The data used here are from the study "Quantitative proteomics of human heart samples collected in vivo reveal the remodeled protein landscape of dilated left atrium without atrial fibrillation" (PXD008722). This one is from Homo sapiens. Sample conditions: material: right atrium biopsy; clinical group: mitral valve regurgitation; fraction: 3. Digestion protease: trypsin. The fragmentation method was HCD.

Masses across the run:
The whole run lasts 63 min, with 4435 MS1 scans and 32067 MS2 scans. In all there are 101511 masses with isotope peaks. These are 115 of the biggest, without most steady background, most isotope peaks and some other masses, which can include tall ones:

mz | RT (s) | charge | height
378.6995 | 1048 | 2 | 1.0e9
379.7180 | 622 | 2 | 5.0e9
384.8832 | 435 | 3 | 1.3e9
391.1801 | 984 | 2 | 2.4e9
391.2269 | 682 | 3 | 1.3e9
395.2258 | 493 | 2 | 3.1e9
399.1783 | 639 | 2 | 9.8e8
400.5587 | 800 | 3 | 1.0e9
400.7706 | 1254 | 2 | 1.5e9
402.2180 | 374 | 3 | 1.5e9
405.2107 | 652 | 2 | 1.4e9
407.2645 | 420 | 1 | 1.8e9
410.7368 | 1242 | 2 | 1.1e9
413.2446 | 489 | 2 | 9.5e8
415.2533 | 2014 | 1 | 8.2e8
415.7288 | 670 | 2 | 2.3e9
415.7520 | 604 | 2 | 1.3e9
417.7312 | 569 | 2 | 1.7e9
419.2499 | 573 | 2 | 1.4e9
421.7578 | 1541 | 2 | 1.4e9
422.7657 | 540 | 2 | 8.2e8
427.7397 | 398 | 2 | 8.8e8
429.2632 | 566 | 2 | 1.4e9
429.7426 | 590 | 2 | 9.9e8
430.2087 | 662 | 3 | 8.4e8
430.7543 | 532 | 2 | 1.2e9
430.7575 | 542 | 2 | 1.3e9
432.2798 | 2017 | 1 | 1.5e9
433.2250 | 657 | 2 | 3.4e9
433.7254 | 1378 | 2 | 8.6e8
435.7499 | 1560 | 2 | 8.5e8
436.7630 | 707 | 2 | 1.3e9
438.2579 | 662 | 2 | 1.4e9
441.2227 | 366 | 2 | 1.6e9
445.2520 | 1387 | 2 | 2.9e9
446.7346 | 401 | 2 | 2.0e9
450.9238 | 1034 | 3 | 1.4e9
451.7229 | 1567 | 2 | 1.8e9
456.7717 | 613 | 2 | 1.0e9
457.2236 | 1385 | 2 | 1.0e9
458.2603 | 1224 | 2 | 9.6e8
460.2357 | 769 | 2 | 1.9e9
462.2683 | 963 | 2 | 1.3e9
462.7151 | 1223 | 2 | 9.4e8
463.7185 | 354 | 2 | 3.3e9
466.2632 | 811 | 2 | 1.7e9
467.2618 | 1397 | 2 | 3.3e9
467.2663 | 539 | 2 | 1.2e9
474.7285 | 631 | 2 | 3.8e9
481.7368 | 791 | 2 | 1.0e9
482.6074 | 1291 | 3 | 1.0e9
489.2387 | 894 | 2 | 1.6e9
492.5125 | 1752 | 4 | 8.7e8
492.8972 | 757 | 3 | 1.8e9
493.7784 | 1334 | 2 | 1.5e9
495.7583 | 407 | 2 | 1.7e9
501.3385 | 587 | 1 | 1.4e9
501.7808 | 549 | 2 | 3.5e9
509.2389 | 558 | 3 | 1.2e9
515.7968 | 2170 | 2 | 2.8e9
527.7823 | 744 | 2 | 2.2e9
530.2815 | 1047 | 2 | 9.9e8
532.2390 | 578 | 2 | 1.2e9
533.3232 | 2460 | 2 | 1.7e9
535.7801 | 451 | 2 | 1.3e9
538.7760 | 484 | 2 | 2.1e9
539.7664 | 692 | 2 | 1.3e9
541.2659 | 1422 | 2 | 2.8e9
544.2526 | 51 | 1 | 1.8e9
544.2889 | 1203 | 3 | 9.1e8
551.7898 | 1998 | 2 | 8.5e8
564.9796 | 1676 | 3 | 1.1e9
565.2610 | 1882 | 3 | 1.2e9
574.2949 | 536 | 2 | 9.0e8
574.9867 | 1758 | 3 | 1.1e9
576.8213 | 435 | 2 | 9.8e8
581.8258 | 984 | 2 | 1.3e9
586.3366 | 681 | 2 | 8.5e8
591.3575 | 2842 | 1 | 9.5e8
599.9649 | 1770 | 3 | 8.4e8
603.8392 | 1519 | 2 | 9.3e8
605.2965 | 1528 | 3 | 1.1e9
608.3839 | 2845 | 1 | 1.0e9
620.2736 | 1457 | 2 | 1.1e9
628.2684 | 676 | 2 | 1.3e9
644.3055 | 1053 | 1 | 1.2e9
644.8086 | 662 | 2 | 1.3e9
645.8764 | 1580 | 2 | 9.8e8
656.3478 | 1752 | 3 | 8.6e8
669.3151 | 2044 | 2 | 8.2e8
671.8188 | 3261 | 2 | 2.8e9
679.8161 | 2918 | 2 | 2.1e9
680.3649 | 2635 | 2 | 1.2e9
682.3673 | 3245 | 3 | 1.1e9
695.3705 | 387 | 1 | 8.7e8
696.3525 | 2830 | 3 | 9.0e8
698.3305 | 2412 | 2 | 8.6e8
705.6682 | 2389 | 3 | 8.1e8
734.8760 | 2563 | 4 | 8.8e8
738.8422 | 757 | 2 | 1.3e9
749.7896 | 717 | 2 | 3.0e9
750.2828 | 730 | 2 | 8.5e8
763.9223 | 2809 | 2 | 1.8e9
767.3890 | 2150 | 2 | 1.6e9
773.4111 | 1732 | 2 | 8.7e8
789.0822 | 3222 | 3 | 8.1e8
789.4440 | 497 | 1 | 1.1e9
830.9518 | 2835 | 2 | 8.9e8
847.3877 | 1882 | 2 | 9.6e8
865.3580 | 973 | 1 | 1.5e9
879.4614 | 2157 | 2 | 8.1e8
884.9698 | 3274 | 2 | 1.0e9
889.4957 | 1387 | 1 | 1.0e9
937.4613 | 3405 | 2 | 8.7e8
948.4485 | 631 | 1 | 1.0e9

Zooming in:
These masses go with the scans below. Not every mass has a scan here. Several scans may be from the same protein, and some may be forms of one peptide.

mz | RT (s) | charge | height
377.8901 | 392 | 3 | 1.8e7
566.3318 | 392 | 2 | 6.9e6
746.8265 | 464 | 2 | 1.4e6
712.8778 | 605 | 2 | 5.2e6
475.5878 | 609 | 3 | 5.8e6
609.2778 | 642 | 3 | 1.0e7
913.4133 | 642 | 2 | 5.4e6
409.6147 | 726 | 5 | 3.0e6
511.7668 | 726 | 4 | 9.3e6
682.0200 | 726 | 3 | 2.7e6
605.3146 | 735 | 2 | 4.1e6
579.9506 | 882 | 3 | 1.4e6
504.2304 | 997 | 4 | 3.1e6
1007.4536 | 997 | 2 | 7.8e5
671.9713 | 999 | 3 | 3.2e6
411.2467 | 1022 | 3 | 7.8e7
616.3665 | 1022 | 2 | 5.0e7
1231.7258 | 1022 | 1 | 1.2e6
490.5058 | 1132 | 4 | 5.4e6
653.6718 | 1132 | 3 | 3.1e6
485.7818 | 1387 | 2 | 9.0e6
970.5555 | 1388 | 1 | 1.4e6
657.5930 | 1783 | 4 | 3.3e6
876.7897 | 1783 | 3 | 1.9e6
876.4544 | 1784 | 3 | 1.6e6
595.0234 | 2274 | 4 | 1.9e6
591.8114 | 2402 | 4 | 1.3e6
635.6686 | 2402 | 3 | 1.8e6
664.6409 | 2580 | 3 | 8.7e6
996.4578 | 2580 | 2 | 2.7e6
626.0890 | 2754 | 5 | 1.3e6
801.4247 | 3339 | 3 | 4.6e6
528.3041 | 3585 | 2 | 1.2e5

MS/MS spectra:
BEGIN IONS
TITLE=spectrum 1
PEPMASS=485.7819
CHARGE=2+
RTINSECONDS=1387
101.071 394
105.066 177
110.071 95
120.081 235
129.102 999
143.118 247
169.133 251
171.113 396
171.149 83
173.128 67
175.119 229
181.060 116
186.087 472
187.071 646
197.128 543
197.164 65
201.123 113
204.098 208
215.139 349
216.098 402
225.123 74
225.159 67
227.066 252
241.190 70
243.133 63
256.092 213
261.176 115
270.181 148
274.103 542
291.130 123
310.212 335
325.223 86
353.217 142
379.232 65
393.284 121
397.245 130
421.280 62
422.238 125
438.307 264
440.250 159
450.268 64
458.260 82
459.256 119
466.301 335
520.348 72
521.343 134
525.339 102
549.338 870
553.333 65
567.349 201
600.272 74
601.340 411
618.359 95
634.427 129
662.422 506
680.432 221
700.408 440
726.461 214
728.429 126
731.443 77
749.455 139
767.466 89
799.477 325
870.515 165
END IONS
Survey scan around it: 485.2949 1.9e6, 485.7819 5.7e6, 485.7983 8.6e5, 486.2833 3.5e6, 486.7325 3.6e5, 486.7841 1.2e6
Marked peaks: y2 = 204.098, y3 = 291.130, y7 = 728.429, b2 = 243.133, b5 = 567.349, b6 = 680.432, b7 = 767.466, y2-H2O = 186.087, y2-NH3 = 187.071, y3-NH3 = 274.103, b2-H2O = 225.123, b3-H2O = 353.217, b4-H2O = 450.268, b5-H2O = 549.338, b6-H2O = 662.422, b7-H2O = 749.455, a2 = 215.139, int PVL = 310.212, int KPV = 325.223, int PVLS = 397.245, int LKPV = 438.307, Q immonium = 101.071
Candidates:
#1 ELKPVLSQG (confidence 99%)
From: AP-3 complex subunit beta-1 (AP3B1, O00203)
Likely also present: VAVVNQIAR, 2+, precursor 485.30. Ions: b2 = 171.113, y1 = 175.119, b3 = 270.181, y5 = 601.340, y6 = 700.408, y7 = 799.477, y8 = 870.515

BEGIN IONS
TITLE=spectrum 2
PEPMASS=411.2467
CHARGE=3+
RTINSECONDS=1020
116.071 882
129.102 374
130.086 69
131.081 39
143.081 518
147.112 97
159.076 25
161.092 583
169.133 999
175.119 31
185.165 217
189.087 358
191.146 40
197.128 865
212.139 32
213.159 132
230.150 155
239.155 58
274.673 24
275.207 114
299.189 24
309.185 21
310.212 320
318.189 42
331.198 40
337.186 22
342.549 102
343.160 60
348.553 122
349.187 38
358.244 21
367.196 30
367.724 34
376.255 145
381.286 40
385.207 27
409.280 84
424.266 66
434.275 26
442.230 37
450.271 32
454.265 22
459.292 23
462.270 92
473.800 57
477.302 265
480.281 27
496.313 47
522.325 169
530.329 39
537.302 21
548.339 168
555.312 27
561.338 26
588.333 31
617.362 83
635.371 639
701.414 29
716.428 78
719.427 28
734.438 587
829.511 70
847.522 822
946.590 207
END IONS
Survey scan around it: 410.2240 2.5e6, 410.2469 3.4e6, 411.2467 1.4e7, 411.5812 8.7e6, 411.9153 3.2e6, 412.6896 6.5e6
Marked peaks: y1 = 147.112, y2 = 275.207, y3 = 376.255, y4 = 477.302, y4²⁺ = 239.155, y5 = 548.339, y5²⁺ = 274.673, y6 = 635.371, y6²⁺ = 318.189, y7 = 734.438, y7²⁺ = 367.724, y8 = 847.522, y8²⁺ = 424.266, y9 = 946.590, y9²⁺ = 473.800, y10²⁺ = 522.325, y10³⁺ = 348.553, b2 = 189.087, b4 = 385.207, y1-H2O = 129.102, y1-NH3 = 130.086, y3-H2O = 358.244, y4-H2O = 459.292, y4-H2O²⁺ = 230.150, y5-H2O = 530.329, y6-H2O = 617.362, y6-H2O²⁺ = 309.185, y7-H2O = 716.428, y8-H2O = 829.511, b4-H2O = 367.196, b5-H2O = 480.281, a2 = 161.092, int SA-CO = 131.081, int SA = 159.076, int PV-CO = 169.133, int VI-CO = 185.165, int PV = 197.128, int VI = 213.159, int PVI = 310.212, int TTK = 331.198, int PVIV = 409.280, int PVIVS = 496.313
Candidates:
#1 STPVIVSATTKK (confidence 99%)
From: A-kinase anchor protein 12 (AKAP12, Q02952)

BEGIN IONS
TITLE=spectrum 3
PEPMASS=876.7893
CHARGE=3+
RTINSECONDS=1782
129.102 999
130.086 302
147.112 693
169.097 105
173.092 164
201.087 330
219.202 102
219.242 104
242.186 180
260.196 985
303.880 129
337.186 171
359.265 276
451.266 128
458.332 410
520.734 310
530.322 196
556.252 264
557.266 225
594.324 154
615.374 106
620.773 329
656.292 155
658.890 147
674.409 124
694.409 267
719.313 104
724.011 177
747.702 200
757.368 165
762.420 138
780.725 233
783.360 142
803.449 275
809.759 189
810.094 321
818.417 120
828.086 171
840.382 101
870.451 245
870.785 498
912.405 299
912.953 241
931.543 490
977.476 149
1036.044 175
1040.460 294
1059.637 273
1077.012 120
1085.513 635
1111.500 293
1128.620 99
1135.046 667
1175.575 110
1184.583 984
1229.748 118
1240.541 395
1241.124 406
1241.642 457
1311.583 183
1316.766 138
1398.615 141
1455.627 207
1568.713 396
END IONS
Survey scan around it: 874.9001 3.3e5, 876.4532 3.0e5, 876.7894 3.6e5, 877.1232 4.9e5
Marked peaks: y1 = 147.112, y2 = 260.196, y3 = 359.265, y4 = 458.332, y6 = 674.409, y7 = 803.449, y8 = 931.543, y9 = 1059.637, y9²⁺ = 530.322, y11 = 1229.748, y11²⁺ = 615.374, y12 = 1316.766, y12²⁺ = 658.890, y13²⁺ = 694.409, y19²⁺ = 1036.044, y22³⁺ = 809.759, b2 = 201.087, b5 = 557.266, b7 = 783.360, b8 = 912.405, b9 = 1040.460, b9²⁺ = 520.734, b10 = 1111.500, b10²⁺ = 556.252, b11 = 1240.541, b11²⁺ = 620.773, b12 = 1311.583, b12²⁺ = 656.292, b13 = 1398.615, b14 = 1455.627, b15 = 1568.713, b17²⁺ = 912.953, b18²⁺ = 977.476, b20²⁺ = 1085.513, b21²⁺ = 1135.046, b22²⁺ = 1184.583, b23²⁺ = 1241.124, y1-H2O = 129.102, y1-NH3 = 130.086, y2-H2O = 242.186, b14-H2O²⁺ = 719.313, b22-H2O²⁺ = 1175.575, a2 = 173.092, precursor-H2O³⁺ = 870.451, precursor-NH3³⁺ = 870.785, y22³⁺ 13C = 810.094
Candidates:
#1 AEAERPEEQAEASGLKKETDVVLK picked at isotope +1 (confidence 99%)
From: A-kinase anchor protein 12 (AKAP12, Q02952)

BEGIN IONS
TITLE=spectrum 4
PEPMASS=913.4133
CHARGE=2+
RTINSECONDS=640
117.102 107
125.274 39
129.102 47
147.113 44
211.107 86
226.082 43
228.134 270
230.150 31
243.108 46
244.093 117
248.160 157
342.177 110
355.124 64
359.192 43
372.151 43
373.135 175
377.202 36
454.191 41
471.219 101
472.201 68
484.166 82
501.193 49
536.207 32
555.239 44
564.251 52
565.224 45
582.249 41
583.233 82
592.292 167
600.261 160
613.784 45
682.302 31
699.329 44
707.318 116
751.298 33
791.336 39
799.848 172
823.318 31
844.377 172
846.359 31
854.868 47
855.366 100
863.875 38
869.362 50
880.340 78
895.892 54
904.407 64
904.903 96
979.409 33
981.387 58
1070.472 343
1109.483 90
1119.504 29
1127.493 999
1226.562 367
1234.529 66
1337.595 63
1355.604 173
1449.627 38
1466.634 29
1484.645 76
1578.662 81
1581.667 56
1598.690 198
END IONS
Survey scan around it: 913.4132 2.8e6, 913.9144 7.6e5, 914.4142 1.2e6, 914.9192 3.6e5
Marked peaks: y1 = 147.113, y2 = 248.160, y3 = 377.202, y5 = 592.292, y6 = 707.318, y7 = 844.377, y9 = 1070.472, y10 = 1127.493, y10²⁺ = 564.251, y11 = 1226.562, y11²⁺ = 613.784, y12 = 1355.604, y13 = 1484.645, y14 = 1598.690, y14²⁺ = 799.848, y15²⁺ = 863.875, b2 = 228.134, b3 = 342.177, b4 = 471.219, b5 = 600.261, b6 = 699.329, b10 = 1119.504, b11 = 1234.529, b13 = 1449.627, b14 = 1578.662, y1-H2O = 129.102, y2-H2O = 230.150, y3-H2O = 359.192, y10-H2O = 1109.483, y10-H2O²⁺ = 555.239, y12-H2O = 1337.595, y13-H2O = 1466.634, y14-NH3 = 1581.667, y14-NH3²⁺ = 791.336, y15-H2O²⁺ = 854.868, y15-NH3²⁺ = 855.366, b2-NH3 = 211.107, b4-NH3 = 454.191, b5-H2O = 582.249, b5-NH3 = 583.233, b6-NH3 = 682.302, precursor-H2O²⁺ = 904.407, precursor-NH3²⁺ = 904.903, int NE-H2O = 226.082, int QN = 243.108, int NE = 244.093, int NEE-H2O = 355.124, int QNE = 372.151, int NEE = 373.135, int NEEV = 472.201, int QNEE = 501.193
Candidates:
#1 VQNEEVGPEHDSQETK (confidence 99%)
From: CapZ-interacting protein (RCSD1, Q6JBY9)

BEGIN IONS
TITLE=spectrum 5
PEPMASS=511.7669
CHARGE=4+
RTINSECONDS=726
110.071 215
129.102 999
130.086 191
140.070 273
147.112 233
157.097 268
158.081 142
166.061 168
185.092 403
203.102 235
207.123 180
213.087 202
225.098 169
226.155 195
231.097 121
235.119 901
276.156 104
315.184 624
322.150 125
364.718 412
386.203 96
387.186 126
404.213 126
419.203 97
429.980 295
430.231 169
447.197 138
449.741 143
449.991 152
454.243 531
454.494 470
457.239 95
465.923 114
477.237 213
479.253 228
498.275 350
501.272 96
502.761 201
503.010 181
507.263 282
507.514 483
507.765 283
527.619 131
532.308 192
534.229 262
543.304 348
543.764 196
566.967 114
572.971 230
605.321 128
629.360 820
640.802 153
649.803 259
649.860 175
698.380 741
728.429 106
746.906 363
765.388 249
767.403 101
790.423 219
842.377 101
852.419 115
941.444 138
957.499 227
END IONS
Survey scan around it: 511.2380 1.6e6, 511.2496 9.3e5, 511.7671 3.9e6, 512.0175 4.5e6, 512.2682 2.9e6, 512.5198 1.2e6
Marked peaks: y1 = 147.112, y2 = 276.156, y3 = 404.213, y4 = 532.308, y5 = 629.360, y5²⁺ = 315.184, y6 = 728.429, y6²⁺ = 364.718, y9 = 957.499, y9²⁺ = 479.253, y10²⁺ = 543.304, y13²⁺ = 649.860, y14²⁺ = 698.380, y14³⁺ = 465.923, y15²⁺ = 746.906, y15³⁺ = 498.275, y16²⁺ = 790.423, y17³⁺ = 572.971, y17⁴⁺ = 429.980, y18³⁺ = 605.321, y18⁴⁺ = 454.243, b2 = 231.097, y1-H2O = 129.102, y1-NH3 = 130.086, y3-H2O = 386.203, y3-NH3 = 387.186, b2-H2O = 213.087, b4-H2O = 447.197, b5-H2O = 534.229, b9-H2O = 842.377, b10-H2O = 941.444, b14-H2O²⁺ = 649.803, a2 = 203.102, precursor-H2O⁴⁺ = 507.263, precursor-NH3⁴⁺ = 507.514, int GV = 157.097, int SP = 185.092, int PH-CO = 207.123, int HS = 225.098, int PK = 226.155, int PH = 235.119, int PHS = 322.150, int PHSP = 419.203, H immonium = 110.071, y17⁴⁺ 13C = 430.231, y18⁴⁺ 13C = 454.494, precursor-NH3⁴⁺ 13C = 507.765
Candidates:
#1 ETPHSPPGGVKGGDVPKQEK (confidence 99%)
From: CapZ-interacting protein (RCSD1, Q6JBY9)

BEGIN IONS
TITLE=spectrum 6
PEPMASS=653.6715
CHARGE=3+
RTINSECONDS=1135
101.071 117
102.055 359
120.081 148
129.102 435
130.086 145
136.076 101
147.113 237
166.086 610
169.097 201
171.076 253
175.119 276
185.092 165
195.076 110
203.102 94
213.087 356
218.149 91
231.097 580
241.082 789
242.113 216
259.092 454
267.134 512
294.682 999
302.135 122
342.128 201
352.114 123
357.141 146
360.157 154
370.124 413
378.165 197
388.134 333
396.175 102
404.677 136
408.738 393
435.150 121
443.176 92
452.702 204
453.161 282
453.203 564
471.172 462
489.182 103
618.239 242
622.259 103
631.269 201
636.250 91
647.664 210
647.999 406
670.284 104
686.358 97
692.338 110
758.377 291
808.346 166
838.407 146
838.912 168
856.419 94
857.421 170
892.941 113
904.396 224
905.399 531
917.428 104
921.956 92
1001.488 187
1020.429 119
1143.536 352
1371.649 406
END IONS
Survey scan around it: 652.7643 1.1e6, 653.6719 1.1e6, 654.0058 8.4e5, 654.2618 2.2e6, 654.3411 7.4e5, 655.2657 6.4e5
Marked peaks: y1 = 175.119, y5²⁺ = 294.682, y7²⁺ = 408.738, y14²⁺ = 758.377, b11 = 1143.536, b13 = 1371.649, b17²⁺ = 892.941, y6-NH3 = 686.358, y17-NH3²⁺ = 921.956, b2-H2O = 169.097, precursor-H2O³⁺ = 647.664, precursor-NH3³⁺ = 647.999, int PSG = 242.113, Q immonium = 101.071
Candidates:
#1 VSTRPSGNQTDLDGSLRR (confidence 60%)
From: Leiomodin-3 (LMOD3, Q0VAK6), if the peptide is right

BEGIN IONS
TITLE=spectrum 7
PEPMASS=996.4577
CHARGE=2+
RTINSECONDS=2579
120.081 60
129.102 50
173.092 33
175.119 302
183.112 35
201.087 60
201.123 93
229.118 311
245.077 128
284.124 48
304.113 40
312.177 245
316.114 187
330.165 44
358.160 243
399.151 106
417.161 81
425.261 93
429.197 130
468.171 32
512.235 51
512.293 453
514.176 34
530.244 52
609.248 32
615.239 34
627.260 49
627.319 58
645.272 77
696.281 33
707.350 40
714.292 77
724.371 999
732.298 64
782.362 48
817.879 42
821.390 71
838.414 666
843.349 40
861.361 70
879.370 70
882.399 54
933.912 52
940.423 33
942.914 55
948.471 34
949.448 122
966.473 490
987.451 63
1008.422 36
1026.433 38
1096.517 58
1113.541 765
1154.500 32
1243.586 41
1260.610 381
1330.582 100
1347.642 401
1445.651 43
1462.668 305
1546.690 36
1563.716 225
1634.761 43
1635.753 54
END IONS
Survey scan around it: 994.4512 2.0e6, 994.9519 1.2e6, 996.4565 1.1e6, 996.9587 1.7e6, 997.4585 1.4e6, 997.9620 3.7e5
Marked peaks: y1 = 175.119, y2 = 312.177, y3 = 425.261, y4 = 512.293, y5 = 627.319, y6 = 724.371, y7 = 838.414, y8 = 966.473, y9 = 1113.541, y10 = 1260.610, y11 = 1347.642, y12 = 1462.668, y13 = 1563.716, y13²⁺ = 782.362, y14 = 1634.761, y14²⁺ = 817.879, y15²⁺ = 882.399, b2 = 229.118, b3 = 358.160, b4 = 429.197, b5 = 530.244, b6 = 645.272, b7 = 732.298, b8 = 879.370, b9 = 1026.433, b10 = 1154.500, y6-NH3 = 707.350, y7-NH3 = 821.390, y8-H2O = 948.471, y8-NH3 = 949.448, y9-NH3 = 1096.517, y10-NH3 = 1243.586, y12-NH3 = 1445.651, y13-NH3 = 1546.690, b5-H2O = 512.235, b6-H2O = 627.260, b7-H2O = 714.292, b8-H2O = 861.361, b9-H2O = 1008.422, a2 = 201.123, a3 = 330.165, precursor-H2O²⁺ = 987.451, int AT = 173.092, int EA = 201.087, int DE = 245.077, int TDS = 304.113, int DEA = 316.114, int DEAT = 417.161, F immonium = 120.081, y14 13C = 1635.753
Candidates:
#1 LDEATDSFFQNPDSLHR (confidence 99%)
From: DCN1-like protein 2 (DCUN1D2, Q6PH85)

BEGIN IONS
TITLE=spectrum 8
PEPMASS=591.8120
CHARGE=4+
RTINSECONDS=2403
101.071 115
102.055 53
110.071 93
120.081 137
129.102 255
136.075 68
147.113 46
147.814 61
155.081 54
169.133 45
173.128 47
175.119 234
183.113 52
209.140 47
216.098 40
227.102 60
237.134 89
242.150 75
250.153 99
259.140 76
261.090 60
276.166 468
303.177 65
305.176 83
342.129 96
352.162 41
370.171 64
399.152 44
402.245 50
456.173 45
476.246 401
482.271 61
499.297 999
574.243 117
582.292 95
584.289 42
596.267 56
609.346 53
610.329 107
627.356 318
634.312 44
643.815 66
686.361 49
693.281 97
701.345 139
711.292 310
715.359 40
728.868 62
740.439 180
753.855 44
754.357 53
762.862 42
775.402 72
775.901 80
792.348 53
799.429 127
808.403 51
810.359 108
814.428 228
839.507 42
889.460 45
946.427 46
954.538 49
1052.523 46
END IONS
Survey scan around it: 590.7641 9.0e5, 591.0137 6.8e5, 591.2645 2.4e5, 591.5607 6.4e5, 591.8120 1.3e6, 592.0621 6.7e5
Marked peaks: y1 = 175.119, y2 = 303.177, y3 = 402.245, y4 = 499.297, y4²⁺ = 250.153, y5 = 627.356, y6 = 740.439, y7 = 839.507, y8 = 954.538, y15²⁺ = 775.402, b6 = 701.345, b7 = 814.428, b15²⁺ = 762.862, y4-NH3 = 482.271, y5-NH3 = 610.329, b9-NH3²⁺ = 476.246, b10-NH3 = 1052.523, b15-H2O²⁺ = 753.855, int PG = 155.081, int SQ = 216.098, int PE = 227.102, int QL = 242.150, int PED = 342.129, int PGTGG = 370.171, int GPED = 399.152, Q immonium = 101.071, E immonium = 102.055, b15-H2O²⁺ 13C = 754.357, y15²⁺ 13C = 775.901
Candidates:
#1 VKEESQLPGTGGPEDVLQPVQR picked at isotope +1 (confidence 90%)
From: A-kinase anchor protein 12 (AKAP12, Q02952)

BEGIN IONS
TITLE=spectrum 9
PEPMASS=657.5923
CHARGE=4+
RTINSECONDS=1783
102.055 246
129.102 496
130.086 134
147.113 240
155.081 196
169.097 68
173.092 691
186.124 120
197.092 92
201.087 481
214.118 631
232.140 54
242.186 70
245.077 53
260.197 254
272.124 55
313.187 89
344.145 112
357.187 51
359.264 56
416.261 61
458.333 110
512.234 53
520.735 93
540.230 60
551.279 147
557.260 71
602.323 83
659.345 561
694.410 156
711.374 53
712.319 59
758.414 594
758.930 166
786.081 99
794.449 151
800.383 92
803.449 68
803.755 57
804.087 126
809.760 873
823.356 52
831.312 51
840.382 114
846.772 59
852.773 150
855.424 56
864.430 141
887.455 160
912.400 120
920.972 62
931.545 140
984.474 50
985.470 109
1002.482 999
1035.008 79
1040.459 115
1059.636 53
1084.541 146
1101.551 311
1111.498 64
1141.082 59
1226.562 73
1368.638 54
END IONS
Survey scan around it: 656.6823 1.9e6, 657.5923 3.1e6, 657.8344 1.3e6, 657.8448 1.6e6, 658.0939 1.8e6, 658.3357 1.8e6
Marked peaks: y1 = 147.113, y2 = 260.197, y3 = 359.264, y4 = 458.333, y7 = 803.449, y8 = 931.545, y9 = 1059.636, y13²⁺ = 694.410, y14²⁺ = 758.930, y15²⁺ = 794.449, y21³⁺ = 786.081, y22³⁺ = 809.760, y23³⁺ = 852.773, b2 = 201.087, b3 = 272.124, b8 = 912.400, b9 = 1040.459, b9²⁺ = 520.735, b10 = 1111.498, y1-H2O = 129.102, y1-NH3 = 130.086, y2-H2O = 242.186, a2 = 173.092, int AER = 357.187, E immonium = 102.055
Candidates:
#1 AEAERPEEQAEASGLKKETDVVLK (confidence 99%)
From: A-kinase anchor protein 12 (AKAP12, Q02952)

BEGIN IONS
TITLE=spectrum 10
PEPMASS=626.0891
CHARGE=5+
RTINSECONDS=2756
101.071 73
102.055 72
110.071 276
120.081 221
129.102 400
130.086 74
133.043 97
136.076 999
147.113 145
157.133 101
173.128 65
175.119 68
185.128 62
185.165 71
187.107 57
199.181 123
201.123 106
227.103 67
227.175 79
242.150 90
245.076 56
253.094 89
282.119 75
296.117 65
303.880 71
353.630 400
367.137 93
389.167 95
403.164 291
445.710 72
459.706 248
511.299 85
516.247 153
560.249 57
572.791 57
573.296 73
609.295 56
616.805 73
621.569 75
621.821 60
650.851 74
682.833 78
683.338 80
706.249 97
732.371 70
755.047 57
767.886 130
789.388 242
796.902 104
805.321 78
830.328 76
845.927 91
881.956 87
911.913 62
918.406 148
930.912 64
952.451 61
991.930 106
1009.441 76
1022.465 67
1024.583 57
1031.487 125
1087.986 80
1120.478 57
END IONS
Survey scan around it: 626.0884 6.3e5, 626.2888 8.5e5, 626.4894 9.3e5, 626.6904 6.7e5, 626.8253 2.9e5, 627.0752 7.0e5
Marked peaks: y1 = 147.113, y4 = 511.299, y6 = 789.388, y7 = 952.451, y15²⁺ = 911.913, y16²⁺ = 991.930, b2 = 253.094, b3 = 367.137, b5²⁺ = 296.117, b6 = 706.249, b6²⁺ = 353.630, b7 = 805.321, b7²⁺ = 403.164, b8 = 918.406, b8²⁺ = 459.706, b9 = 1031.487, b9²⁺ = 516.247, b10²⁺ = 572.791, b16²⁺ = 930.912, b19²⁺ = 1087.986, y1-H2O = 129.102, y1-NH3 = 130.086, y5-NH3 = 609.295, int AI-CO = 157.133, int IS-CO = 173.128, int AI = 185.128, int LL-CO = 199.181, int IS = 201.123, int LL = 227.175, H immonium = 110.071, C(cam) immonium = 133.043, Y immonium = 136.076, b10²⁺ 13C = 573.296
Candidates:
#1 DHNSHDVLLLC[Carbamidomethyl]TSC[Carbamidomethyl]HAISNYYDNHLK (confidence 99%)
From: Exonuclease 3'-5' domain-containing protein 2 (EXD2, Q9NVH0)

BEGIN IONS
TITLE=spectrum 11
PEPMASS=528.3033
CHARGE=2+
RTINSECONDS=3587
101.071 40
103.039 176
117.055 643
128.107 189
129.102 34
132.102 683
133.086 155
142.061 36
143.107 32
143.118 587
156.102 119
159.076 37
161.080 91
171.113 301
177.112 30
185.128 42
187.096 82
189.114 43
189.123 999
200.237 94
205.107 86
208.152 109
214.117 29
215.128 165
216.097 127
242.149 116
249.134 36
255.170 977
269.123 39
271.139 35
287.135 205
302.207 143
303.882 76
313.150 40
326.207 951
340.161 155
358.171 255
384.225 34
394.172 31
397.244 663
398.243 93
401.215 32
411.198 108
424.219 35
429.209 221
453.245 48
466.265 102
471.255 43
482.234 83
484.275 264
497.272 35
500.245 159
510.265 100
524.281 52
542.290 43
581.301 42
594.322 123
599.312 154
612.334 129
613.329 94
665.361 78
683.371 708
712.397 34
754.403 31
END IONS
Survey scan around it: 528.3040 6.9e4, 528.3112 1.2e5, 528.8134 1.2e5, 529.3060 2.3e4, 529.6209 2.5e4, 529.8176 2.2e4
Marked peaks: no ion series assigned
Candidates: unassigned

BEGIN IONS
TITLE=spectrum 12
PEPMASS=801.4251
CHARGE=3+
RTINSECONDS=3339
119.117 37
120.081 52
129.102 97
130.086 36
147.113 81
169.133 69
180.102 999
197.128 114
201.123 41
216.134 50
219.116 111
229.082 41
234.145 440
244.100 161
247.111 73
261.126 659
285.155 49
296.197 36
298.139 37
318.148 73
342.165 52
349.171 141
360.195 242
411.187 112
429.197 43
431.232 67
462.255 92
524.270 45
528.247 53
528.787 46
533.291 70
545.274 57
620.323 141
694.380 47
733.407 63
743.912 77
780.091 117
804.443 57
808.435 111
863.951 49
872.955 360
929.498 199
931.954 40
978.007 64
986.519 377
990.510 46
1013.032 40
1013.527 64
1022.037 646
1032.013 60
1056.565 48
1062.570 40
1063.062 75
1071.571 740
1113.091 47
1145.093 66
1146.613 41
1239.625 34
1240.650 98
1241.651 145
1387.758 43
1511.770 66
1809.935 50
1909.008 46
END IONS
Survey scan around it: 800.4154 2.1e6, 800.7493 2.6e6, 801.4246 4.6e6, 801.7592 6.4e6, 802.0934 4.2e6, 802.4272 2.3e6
Marked peaks: y1 = 147.113, y2 = 234.145, y3 = 349.171, y4 = 462.255, y5 = 533.291, y6 = 620.323, y7 = 733.407, y8 = 804.443, y10 = 990.510, y11 = 1146.613, y13 = 1387.758, y13²⁺ = 694.380, y14²⁺ = 743.912, y15²⁺ = 808.435, y16²⁺ = 872.955, y17²⁺ = 929.498, y18²⁺ = 986.519, y19²⁺ = 1022.037, y20²⁺ = 1071.571, y21²⁺ = 1145.093, b2 = 261.126, b3 = 360.195, b4 = 431.232, b5 = 545.274, y1-H2O = 129.102, y1-NH3 = 130.086, y2-H2O = 216.134, y16-H2O²⁺ = 863.951, y18-NH3²⁺ = 978.007, y19-H2O²⁺ = 1013.032, y19-NH3²⁺ = 1013.527, y20-H2O²⁺ = 1062.570, y20-NH3²⁺ = 1063.062, y21-CH4SO²⁺ = 1113.091, b2-CH4SO = 197.128, b3-CH4SO = 296.197, b5-NH3 = 528.247, b11-NH3 = 1239.625, precursor-CH4SO³⁺ = 780.091, int LS = 201.123, int M[Oxidation]V-CO = 219.116, int M[Oxidation]V = 247.111, int VAN = 285.155, int M[Oxidation]VA = 318.148
Candidates:
#1 IM[Oxidation]VANIEEVLQRGEALSALDSK (confidence 99%)
From: Vesicle-trafficking protein SEC22b (SEC22B, O75396)

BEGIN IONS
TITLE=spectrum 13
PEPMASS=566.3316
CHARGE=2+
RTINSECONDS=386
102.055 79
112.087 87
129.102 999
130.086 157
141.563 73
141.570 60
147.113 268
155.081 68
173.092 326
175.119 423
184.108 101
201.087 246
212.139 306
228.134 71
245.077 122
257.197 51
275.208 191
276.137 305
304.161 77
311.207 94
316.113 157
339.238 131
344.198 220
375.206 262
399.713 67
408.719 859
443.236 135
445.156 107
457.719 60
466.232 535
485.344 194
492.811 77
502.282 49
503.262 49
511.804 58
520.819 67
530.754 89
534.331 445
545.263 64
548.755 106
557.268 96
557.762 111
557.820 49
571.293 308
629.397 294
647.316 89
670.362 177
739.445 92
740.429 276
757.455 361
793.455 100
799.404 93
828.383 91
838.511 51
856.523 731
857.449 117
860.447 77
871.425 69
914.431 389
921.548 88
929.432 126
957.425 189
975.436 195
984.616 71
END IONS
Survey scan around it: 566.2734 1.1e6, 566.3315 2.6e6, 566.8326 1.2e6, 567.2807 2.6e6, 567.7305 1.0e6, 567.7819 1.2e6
Marked peaks: y1 = 147.113, y2 = 275.208, y4 = 485.344, y6 = 629.397, y7 = 757.455, y8 = 856.523, y9 = 984.616, y9²⁺ = 492.811, b2 = 276.137, b3 = 375.206, b4 = 503.262, b6 = 647.316, b8 = 857.449, y1-H2O = 129.102, y1-NH3 = 130.086, y2-H2O = 257.197, y7-H2O = 739.445, y7-NH3 = 740.429, y8-H2O = 838.511, b2-CH4SO = 212.139, b3-CH4SO = 311.207, b8-CH4SO = 793.455, b9-CH4SO = 921.548, precursor-CH4SO²⁺ = 534.331, precursor-NH3²⁺ = 557.820, int PLK = 339.238
Candidates:
#1 M[Oxidation]KVQGSPLKK (confidence 99%)
From: A-kinase anchor protein 12 (AKAP12, Q02952)
Likely also present: AEDEVQRER, 2+, precursor 566.27. Ions: y1 = 175.119, b2 = 201.087, y2 = 304.161, b3 = 316.113, b4 = 445.156, b7 = 828.383, b8 = 957.425

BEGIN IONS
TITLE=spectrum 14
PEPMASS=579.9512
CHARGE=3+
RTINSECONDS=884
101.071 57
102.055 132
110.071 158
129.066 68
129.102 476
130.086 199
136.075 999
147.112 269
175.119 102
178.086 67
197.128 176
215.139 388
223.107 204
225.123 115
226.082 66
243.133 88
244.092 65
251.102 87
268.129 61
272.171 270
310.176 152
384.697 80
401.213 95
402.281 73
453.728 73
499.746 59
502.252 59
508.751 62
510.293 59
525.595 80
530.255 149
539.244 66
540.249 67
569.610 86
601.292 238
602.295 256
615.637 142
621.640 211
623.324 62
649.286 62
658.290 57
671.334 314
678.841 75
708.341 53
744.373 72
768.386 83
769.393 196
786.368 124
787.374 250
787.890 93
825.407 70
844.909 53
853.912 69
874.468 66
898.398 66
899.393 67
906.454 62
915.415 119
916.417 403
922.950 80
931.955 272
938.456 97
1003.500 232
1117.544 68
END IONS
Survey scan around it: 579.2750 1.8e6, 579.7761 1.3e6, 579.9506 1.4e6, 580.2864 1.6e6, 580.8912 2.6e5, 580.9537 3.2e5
Marked peaks: y1 = 147.112, y2 = 310.176, y4 = 510.293, y6 = 769.393, y7 = 906.454, y7²⁺ = 453.728, y8 = 1003.500, y8²⁺ = 502.252, y9 = 1117.544, y10²⁺ = 623.324, y12²⁺ = 744.373, y13²⁺ = 787.890, y13³⁺ = 525.595, b2 = 251.102, b11²⁺ = 658.290, y1-H2O = 129.102, y1-NH3 = 130.086, y11-NH3²⁺ = 678.841, b11-H2O²⁺ = 649.286, a2 = 223.107, Q immonium = 101.071, H immonium = 110.071, Y immonium = 136.075
Candidates:
#1 YSNQKNPHC[Carbamidomethyl]VSLYK (confidence 99%)
From: Dipeptidyl peptidase 8 (DPP8, Q6V1X1)
Likely also present: EIENAAEEPR, 2+, precursor 579.27. Ions: y1 = 175.119, b2 = 243.133, y2 = 272.171, y3 = 401.213, y4 = 530.255, y5 = 601.292, y7 = 786.368, y8 = 915.415

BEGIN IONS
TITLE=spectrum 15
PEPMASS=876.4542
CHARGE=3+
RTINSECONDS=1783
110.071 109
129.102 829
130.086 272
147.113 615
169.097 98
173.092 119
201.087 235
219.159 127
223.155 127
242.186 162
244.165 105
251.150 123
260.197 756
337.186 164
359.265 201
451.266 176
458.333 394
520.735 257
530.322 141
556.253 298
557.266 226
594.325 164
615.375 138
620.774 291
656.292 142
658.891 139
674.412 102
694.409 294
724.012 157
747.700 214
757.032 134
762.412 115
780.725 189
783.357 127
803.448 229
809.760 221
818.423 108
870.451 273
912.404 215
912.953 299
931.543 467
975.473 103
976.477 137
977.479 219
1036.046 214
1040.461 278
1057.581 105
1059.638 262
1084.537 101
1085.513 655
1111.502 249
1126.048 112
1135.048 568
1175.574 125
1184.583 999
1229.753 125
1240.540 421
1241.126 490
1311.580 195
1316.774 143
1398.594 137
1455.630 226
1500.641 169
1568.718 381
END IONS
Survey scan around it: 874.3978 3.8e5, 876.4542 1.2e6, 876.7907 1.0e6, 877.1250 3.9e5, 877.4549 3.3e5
Same neutral mass as scan 9, in a different charge state and at about the same time. Shared peaks include scan 9's y2, y3, y4, y7, y8, y9, y13²⁺ and y22³⁺.
Marked peaks: y1 = 147.113, y2 = 260.197, y3 = 359.265, y4 = 458.333, y6 = 674.412, y7 = 803.448, y8 = 931.543, y9 = 1059.638, y9²⁺ = 530.322, y11 = 1229.753, y11²⁺ = 615.375, y12 = 1316.774, y12²⁺ = 658.891, y13²⁺ = 694.409, y19²⁺ = 1036.046, y22³⁺ = 809.760, b2 = 201.087, b5 = 557.266, b7 = 783.357, b8 = 912.404, b9 = 1040.461, b9²⁺ = 520.735, b10 = 1111.502, b10²⁺ = 556.253, b11 = 1240.540, b11²⁺ = 620.774, b12 = 1311.580, b12²⁺ = 656.292, b14 = 1455.630, b15 = 1568.718, b17²⁺ = 912.953, b18²⁺ = 977.479, b20²⁺ = 1085.513, b21²⁺ = 1135.048, b22²⁺ = 1184.583, b23²⁺ = 1241.126, y1-H2O = 129.102, y1-NH3 = 130.086, y2-H2O = 242.186, b21-H2O²⁺ = 1126.048, b22-H2O²⁺ = 1175.574, a2 = 173.092, precursor-H2O³⁺ = 870.451
Candidates:
#1 AEAERPEEQAEASGLKKETDVVLK (confidence 99%)
From: A-kinase anchor protein 12 (AKAP12, Q02952)

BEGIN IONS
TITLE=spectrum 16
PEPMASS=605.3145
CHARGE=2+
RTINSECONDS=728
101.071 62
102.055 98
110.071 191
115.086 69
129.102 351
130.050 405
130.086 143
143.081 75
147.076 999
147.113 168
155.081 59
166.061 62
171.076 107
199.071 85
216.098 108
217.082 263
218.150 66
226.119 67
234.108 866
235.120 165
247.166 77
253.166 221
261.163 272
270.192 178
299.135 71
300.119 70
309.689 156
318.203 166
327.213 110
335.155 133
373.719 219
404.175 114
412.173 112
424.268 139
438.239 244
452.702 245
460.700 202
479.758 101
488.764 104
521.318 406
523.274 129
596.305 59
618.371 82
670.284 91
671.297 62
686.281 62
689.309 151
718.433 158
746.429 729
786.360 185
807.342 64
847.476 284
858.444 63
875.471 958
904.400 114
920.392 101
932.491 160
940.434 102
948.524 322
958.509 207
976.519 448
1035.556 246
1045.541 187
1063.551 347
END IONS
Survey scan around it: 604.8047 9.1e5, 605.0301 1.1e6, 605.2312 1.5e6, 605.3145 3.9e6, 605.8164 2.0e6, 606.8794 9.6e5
Marked peaks: y1 = 147.076, y2 = 234.108, y3 = 335.155, y6 = 689.309, y7 = 786.360, y9 = 940.434, b2 = 270.192, b3 = 327.213, b4 = 424.268, b5 = 521.318, b5²⁺ = 261.163, b6 = 618.371, b6²⁺ = 309.689, b7 = 746.429, b7²⁺ = 373.719, b8 = 875.471, b8²⁺ = 438.239, b9 = 976.519, b9²⁺ = 488.764, b10 = 1063.551, y1-NH3 = 130.050, y2-H2O = 216.098, y2-NH3 = 217.082, y6-H2O = 671.297, b2-NH3 = 253.166, b8-NH3 = 858.444, b9-H2O = 958.509, b9-H2O²⁺ = 479.758, b10-H2O = 1045.541, b10-H2O²⁺ = 523.274, a7 = 718.433, a8 = 847.476, a9 = 948.524, a10 = 1035.556, precursor-H2O²⁺ = 596.305, int GP = 155.081, int PQ = 226.119, Q immonium = 101.071, E immonium = 102.055
Candidates:
#1 LRGPPPQETSQ (confidence 99%)
From: Isoform 3 of Myosin-11 (MYH11, P35749-3)

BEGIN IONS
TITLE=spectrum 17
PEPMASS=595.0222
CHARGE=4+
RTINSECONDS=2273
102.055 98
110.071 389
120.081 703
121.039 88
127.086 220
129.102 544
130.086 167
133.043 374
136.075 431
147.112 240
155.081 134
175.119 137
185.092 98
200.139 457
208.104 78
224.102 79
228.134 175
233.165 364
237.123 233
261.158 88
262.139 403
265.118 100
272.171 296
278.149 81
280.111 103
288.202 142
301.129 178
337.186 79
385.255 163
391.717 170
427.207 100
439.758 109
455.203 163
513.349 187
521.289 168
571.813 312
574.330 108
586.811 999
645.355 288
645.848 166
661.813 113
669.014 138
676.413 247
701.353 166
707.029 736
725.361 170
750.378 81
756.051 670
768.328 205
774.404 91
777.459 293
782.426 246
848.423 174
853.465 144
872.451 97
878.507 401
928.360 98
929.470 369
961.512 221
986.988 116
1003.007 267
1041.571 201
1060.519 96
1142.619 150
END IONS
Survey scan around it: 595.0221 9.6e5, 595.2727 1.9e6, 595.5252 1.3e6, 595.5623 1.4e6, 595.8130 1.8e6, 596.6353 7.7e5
Marked peaks: y1 = 175.119, y2 = 272.171, y3 = 385.255, y4 = 513.349, y5 = 676.413, y6 = 777.459, y7 = 878.507, y7²⁺ = 439.758, y8 = 1041.571, y8²⁺ = 521.289, y9 = 1142.619, y9²⁺ = 571.813, y11²⁺ = 725.361, b2 = 155.081, b4 = 455.203, b7 = 768.328, b8 = 928.360, a2 = 127.086, a4 = 427.207, E immonium = 102.055, H immonium = 110.071, F immonium = 120.081, C(cam) immonium = 133.043, Y immonium = 136.075
Candidates:
#1 GPYHPSEC[Carbamidomethyl]C[Carbamidomethyl]FTYTTYKIPR (confidence 99%)
From: C-C motif chemokine 14 (CCL14, Q16627)

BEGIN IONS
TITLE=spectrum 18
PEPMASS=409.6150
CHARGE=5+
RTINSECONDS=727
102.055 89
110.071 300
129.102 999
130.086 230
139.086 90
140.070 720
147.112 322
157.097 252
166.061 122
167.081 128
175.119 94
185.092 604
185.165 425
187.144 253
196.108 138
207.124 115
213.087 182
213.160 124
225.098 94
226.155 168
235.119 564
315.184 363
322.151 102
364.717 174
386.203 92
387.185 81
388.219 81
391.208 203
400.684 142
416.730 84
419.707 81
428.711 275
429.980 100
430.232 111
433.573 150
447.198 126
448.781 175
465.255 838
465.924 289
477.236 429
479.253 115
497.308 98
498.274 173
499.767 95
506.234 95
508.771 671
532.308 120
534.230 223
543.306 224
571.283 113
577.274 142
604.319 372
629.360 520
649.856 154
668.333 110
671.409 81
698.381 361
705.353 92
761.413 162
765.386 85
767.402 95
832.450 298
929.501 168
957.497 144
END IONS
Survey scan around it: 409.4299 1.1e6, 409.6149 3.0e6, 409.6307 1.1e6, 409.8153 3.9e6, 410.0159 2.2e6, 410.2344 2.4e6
The same neutral mass as scan 5, at another charge and at about the same time. Recurring here: scan 5's y5²⁺, y6²⁺, y9, y9²⁺, y13²⁺, y14²⁺, y14³⁺ and y15³⁺.
Marked peaks: y1 = 147.112, y4 = 532.308, y5 = 629.360, y5²⁺ = 315.184, y6²⁺ = 364.717, y9 = 957.497, y9²⁺ = 479.253, y13²⁺ = 649.856, y13³⁺ = 433.573, y14²⁺ = 698.381, y14³⁺ = 465.924, y15³⁺ = 498.274, y1-H2O = 129.102, y1-NH3 = 130.086, y3-H2O = 386.203, y3-NH3 = 387.185, b2-H2O = 213.087, b4-H2O = 447.198, b5-H2O = 534.230, a1 = 102.055, int PHS = 322.151, H immonium = 110.071
Candidates:
#1 ETPHSPPGGVKGGDVPKQEK (confidence 90%)
From: CapZ-interacting protein (RCSD1, Q6JBY9)

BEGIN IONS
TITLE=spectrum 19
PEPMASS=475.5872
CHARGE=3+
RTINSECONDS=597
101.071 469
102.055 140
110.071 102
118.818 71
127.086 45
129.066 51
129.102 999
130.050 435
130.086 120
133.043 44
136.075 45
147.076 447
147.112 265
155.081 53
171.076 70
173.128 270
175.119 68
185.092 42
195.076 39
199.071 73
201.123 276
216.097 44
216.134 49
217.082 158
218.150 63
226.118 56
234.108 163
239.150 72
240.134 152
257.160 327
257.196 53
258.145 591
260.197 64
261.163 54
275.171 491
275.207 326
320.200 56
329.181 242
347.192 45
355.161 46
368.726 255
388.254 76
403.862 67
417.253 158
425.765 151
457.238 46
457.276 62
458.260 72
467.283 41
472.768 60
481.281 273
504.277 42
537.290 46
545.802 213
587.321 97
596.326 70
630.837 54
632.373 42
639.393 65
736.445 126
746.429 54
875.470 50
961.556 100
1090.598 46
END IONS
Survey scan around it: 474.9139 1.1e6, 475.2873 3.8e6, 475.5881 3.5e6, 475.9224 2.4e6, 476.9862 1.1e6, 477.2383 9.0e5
Relative to scan 16, this peptide measures about 215.13 Da heavier. Recurring here: that scan's y1 and y2. Moved by the same mass, divided by the ion's charge: that scan's b4 to 639.393 (b6 here), b5 to 736.445 (b7 here), b5²⁺ to 368.726 (b7²⁺ here), b6²⁺ to 417.253 (b8²⁺ here), b7 to 961.556 (b9 here).
Marked peaks: y1 = 147.076, y2 = 234.108, b2 = 216.134, b6 = 639.393, b6²⁺ = 320.200, b7 = 736.445, b7²⁺ = 368.726, b8²⁺ = 417.253, b9 = 961.556, b9²⁺ = 481.281, b10 = 1090.598, b10²⁺ = 545.802, b11²⁺ = 596.326, y1-H2O = 129.066, y1-NH3 = 130.050, y2-H2O = 216.097, y2-NH3 = 217.082, b9-NH3²⁺ = 472.768, b10-NH3²⁺ = 537.290, b11-H2O²⁺ = 587.321, b12-H2O²⁺ = 630.837, int PQE = 355.161, Q immonium = 101.071, E immonium = 102.055
Candidates:
#1 SKLRGPPPQETSQ (confidence 99%)
From: Isoform 3 of Myosin-11 (MYH11, P35749-3)

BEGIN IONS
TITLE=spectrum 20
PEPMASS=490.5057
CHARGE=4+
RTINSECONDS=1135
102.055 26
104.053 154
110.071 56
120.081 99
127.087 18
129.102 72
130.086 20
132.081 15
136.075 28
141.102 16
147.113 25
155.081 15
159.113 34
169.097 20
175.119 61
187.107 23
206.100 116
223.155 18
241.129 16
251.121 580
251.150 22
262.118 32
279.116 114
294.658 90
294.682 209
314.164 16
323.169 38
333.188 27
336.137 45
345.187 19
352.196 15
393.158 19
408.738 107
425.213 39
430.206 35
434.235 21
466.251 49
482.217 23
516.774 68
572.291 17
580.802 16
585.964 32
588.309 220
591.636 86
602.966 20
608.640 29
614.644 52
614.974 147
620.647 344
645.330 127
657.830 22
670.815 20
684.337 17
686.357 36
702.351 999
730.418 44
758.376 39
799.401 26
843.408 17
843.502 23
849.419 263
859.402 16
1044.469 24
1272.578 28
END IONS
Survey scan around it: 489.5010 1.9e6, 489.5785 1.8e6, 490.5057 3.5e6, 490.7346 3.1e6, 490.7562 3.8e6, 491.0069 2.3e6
Marked peaks: y1 = 175.119, y5²⁺ = 294.682, y6²⁺ = 352.196, y7²⁺ = 408.738, y8²⁺ = 466.251, y9²⁺ = 516.774, y10²⁺ = 580.802, y14²⁺ = 758.376, y16³⁺ = 591.636, y17³⁺ = 620.647, b2 = 187.107, b8 = 799.401, y6-NH3 = 686.357, y10-NH3²⁺ = 572.291, b2-H2O = 169.097, a2 = 159.113, int STR = 345.187
Candidates:
#1 VSTRPSGNQTDLDGSLRR (confidence 99%)
From: Leiomodin-3 (LMOD3, Q0VAK6)

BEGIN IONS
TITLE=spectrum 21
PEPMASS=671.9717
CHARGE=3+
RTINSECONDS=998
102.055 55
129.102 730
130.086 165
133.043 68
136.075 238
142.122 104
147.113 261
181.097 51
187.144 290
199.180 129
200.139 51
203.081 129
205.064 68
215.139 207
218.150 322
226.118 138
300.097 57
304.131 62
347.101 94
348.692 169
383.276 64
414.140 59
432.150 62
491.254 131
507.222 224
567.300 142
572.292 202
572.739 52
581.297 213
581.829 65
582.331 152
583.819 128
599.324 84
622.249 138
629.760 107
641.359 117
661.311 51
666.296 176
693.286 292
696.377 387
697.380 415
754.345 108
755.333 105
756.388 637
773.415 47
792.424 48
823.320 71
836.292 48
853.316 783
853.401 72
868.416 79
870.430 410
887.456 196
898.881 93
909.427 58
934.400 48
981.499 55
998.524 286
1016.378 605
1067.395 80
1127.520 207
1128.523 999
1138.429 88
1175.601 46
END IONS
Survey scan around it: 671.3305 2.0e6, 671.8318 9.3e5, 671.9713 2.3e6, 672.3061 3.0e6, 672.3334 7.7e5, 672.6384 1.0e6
Marked peaks: y1 = 147.113, y2 = 218.150, y4 = 507.222, y5 = 622.249, y6 = 693.286, y7 = 853.316, y8 = 1016.378, y9²⁺ = 572.739, y10²⁺ = 629.760, b3 = 383.276, b5 = 641.359, b6 = 756.388, b7 = 870.430, b8 = 998.524, b9²⁺ = 581.297, b10²⁺ = 661.311, b12²⁺ = 754.345, b14²⁺ = 898.881, b15²⁺ = 934.400, y1-H2O = 129.102, y1-NH3 = 130.086, y2-H2O = 200.139, y7-NH3 = 836.292, b7-NH3 = 853.401, b8-NH3 = 981.499, b8-NH3²⁺ = 491.254, b9-H2O²⁺ = 572.292, a2 = 199.180, precursor-NH3³⁺ = 666.296, int C[Carbamidomethyl]AD = 347.101, E immonium = 102.055, C(cam) immonium = 133.043, Y immonium = 136.075
Candidates:
#1 LLREEDNKYC[Carbamidomethyl]ADC[Carbamidomethyl]EAK (confidence 99%)
From: Stromal membrane-associated protein 1 (SMAP1, Q8IYB5)

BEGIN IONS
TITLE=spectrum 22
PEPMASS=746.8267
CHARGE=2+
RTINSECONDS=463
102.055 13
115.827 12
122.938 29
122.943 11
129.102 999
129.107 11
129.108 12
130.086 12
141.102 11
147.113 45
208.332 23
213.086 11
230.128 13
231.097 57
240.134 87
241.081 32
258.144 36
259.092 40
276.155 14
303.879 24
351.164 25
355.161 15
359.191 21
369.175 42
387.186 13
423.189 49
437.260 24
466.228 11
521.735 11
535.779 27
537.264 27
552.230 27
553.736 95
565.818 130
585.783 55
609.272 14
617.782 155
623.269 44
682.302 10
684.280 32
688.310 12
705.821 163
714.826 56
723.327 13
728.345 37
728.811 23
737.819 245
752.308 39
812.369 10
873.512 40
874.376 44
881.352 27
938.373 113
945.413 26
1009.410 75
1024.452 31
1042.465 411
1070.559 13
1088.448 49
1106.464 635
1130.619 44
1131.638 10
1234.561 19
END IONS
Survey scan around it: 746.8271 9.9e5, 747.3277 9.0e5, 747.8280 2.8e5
Marked peaks: y1 = 147.113, y2 = 276.155, y3 = 423.189, y4 = 552.230, y5 = 623.269, y6 = 752.308, y7 = 881.352, y8 = 938.373, y9 = 1009.410, y10 = 1106.464, y10²⁺ = 553.736, y11 = 1234.561, y11²⁺ = 617.782, y12²⁺ = 682.302, b2 = 259.092, b3 = 387.186, y1-H2O = 129.102, y1-NH3 = 130.086, y2-H2O = 258.144, y6-CH4SO = 688.310, y8-CH4SO = 874.376, y9-CH4SO = 945.413, y10-CH4SO = 1042.465, y10-H2O = 1088.448, y10-CH4SO²⁺ = 521.735, y11-CH4SO²⁺ = 585.783, y11-NH3²⁺ = 609.272, b2-H2O = 241.081, b3-H2O = 369.175, b4-H2O = 466.228, b5-H2O = 537.264, b7-H2O = 723.327, a1 = 102.055, a2 = 231.097, a3 = 359.191, precursor-CH4SO²⁺ = 714.826, precursor-H2O²⁺ = 737.819, int PAGE = 355.161
Candidates:
#1 EEKPAGEEAEM[Oxidation]EK (confidence 99%)
From: CapZ-interacting protein (RCSD1, Q6JBY9)

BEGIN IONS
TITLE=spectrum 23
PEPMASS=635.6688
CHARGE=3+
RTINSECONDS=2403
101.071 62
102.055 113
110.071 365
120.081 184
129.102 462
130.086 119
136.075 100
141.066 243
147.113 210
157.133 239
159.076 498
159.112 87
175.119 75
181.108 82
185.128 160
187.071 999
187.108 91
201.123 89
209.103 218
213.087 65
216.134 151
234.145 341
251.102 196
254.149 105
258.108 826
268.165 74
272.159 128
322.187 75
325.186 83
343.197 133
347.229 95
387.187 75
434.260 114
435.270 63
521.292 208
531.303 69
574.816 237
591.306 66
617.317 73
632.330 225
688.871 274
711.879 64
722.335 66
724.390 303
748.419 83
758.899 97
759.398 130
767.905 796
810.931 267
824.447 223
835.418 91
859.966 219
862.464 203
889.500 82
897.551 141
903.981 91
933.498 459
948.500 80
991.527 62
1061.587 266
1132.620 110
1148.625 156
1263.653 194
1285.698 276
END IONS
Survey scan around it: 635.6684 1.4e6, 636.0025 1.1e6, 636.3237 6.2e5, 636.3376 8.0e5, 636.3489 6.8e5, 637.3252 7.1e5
Marked peaks: y1 = 147.113, y2 = 234.145, y3 = 347.229, y4 = 434.260, y5 = 521.292, y7 = 748.419, y8 = 862.464, y9 = 933.498, y10 = 1061.587, y10²⁺ = 531.303, y11 = 1148.625, y11²⁺ = 574.816, y12 = 1263.653, y12²⁺ = 632.330, y13²⁺ = 688.871, y14²⁺ = 724.390, y15²⁺ = 767.905, y16²⁺ = 824.447, y17²⁺ = 859.966, b2 = 187.071, b3 = 258.108, y1-H2O = 129.102, y1-NH3 = 130.086, y2-H2O = 216.134, y15-H2O²⁺ = 758.899, y15-NH3²⁺ = 759.398, a2 = 159.076, int AL-CO = 157.133, int AL = 185.128, int LS = 201.123, int ALS-H2O = 254.149, int ALS = 272.159, int ALSA = 343.197, int SALD = 387.187, E immonium = 102.055
Candidates:
#1 GEALSALDSKANNLSSLSK (confidence 99%)
From: Vesicle-trafficking protein SEC22b (SEC22B, O75396)

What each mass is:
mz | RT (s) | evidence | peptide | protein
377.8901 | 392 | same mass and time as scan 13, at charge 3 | M[Oxidation]KVQGSPLKK | AKAP12
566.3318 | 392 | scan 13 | M[Oxidation]KVQGSPLKK | AKAP12
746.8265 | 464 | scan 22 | EEKPAGEEAEM[Oxidation]EK | RCSD1
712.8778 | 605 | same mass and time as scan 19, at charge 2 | SKLRGPPPQETSQ | MYH11
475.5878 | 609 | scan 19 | SKLRGPPPQETSQ | MYH11
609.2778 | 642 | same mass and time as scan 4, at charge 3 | VQNEEVGPEHDSQETK | RCSD1
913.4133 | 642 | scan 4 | VQNEEVGPEHDSQETK | RCSD1
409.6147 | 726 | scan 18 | ETPHSPPGGVKGGDVPKQEK | RCSD1
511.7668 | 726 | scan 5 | ETPHSPPGGVKGGDVPKQEK | RCSD1
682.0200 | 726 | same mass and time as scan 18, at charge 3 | ETPHSPPGGVKGGDVPKQEK | RCSD1
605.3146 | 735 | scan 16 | LRGPPPQETSQ | MYH11
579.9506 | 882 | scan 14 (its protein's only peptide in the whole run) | YSNQKNPHC[Carbamidomethyl]VSLYK | DPP8 (rests on one peptide)
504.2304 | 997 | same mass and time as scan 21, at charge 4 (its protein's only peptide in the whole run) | LLREEDNKYC[Carbamidomethyl]ADC[Carbamidomethyl]EAK | SMAP1 (rests on one peptide)
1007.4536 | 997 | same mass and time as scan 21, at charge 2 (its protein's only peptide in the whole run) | LLREEDNKYC[Carbamidomethyl]ADC[Carbamidomethyl]EAK | SMAP1 (rests on one peptide)
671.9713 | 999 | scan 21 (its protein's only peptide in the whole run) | LLREEDNKYC[Carbamidomethyl]ADC[Carbamidomethyl]EAK | SMAP1 (rests on one peptide)
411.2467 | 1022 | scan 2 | STPVIVSATTKK | AKAP12
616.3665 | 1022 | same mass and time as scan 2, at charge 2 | STPVIVSATTKK | AKAP12
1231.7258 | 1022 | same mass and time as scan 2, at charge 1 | STPVIVSATTKK | AKAP12
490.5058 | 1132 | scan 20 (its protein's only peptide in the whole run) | VSTRPSGNQTDLDGSLRR | LMOD3 (rests on one peptide)
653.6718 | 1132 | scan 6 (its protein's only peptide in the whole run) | VSTRPSGNQTDLDGSLRR (uncertain) | LMOD3, if the peptide is right (rests on one peptide)
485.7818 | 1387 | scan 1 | ELKPVLSQG | AP3B1
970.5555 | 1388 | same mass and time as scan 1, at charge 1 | ELKPVLSQG | AP3B1
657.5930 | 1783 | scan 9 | AEAERPEEQAEASGLKKETDVVLK | AKAP12
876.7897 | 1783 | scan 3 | AEAERPEEQAEASGLKKETDVVLK picked at isotope +1 | AKAP12
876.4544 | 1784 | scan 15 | AEAERPEEQAEASGLKKETDVVLK | AKAP12
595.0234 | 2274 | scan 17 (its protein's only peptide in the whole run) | GPYHPSEC[Carbamidomethyl]C[Carbamidomethyl]FTYTTYKIPR | CCL14 (rests on one peptide)
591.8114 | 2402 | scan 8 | VKEESQLPGTGGPEDVLQPVQR picked at isotope +1 | AKAP12
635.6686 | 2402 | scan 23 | GEALSALDSKANNLSSLSK | SEC22B
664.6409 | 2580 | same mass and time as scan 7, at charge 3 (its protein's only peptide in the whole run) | LDEATDSFFQNPDSLHR | DCUN1D2 (rests on one peptide)
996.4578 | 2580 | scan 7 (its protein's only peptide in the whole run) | LDEATDSFFQNPDSLHR | DCUN1D2 (rests on one peptide)
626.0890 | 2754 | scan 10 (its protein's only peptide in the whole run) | DHNSHDVLLLC[Carbamidomethyl]TSC[Carbamidomethyl]HAISNYYDNHLK | EXD2 (rests on one peptide)
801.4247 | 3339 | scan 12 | IM[Oxidation]VANIEEVLQRGEALSALDSK | SEC22B
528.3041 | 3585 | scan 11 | unassigned | -

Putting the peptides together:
- Scans 2, 3, 8, 9, 13 and 15: 4 peptides of A-kinase anchor protein 12 (AKAP12, Q02952). These scans cover residues 509-518, 1050-1095 and 1483-1494 of its 1782 residues.
- Scans 4, 5, 18 and 22: 3 peptides of CapZ-interacting protein (RCSD1, Q6JBY9). These scans cover residues 301-313, 322-337 and 347-366 of its 416 residues.
- Scans 12 and 23: 2 peptides of Vesicle-trafficking protein SEC22b (SEC22B, O75396). These scans cover residues 148-178 of its 215 residues.
- Scans 16 and 19: 2 peptides of Isoform 3 of Myosin-11 (MYH11, P35749-3). These scans cover residues 1933-1945 of its 1945 residues.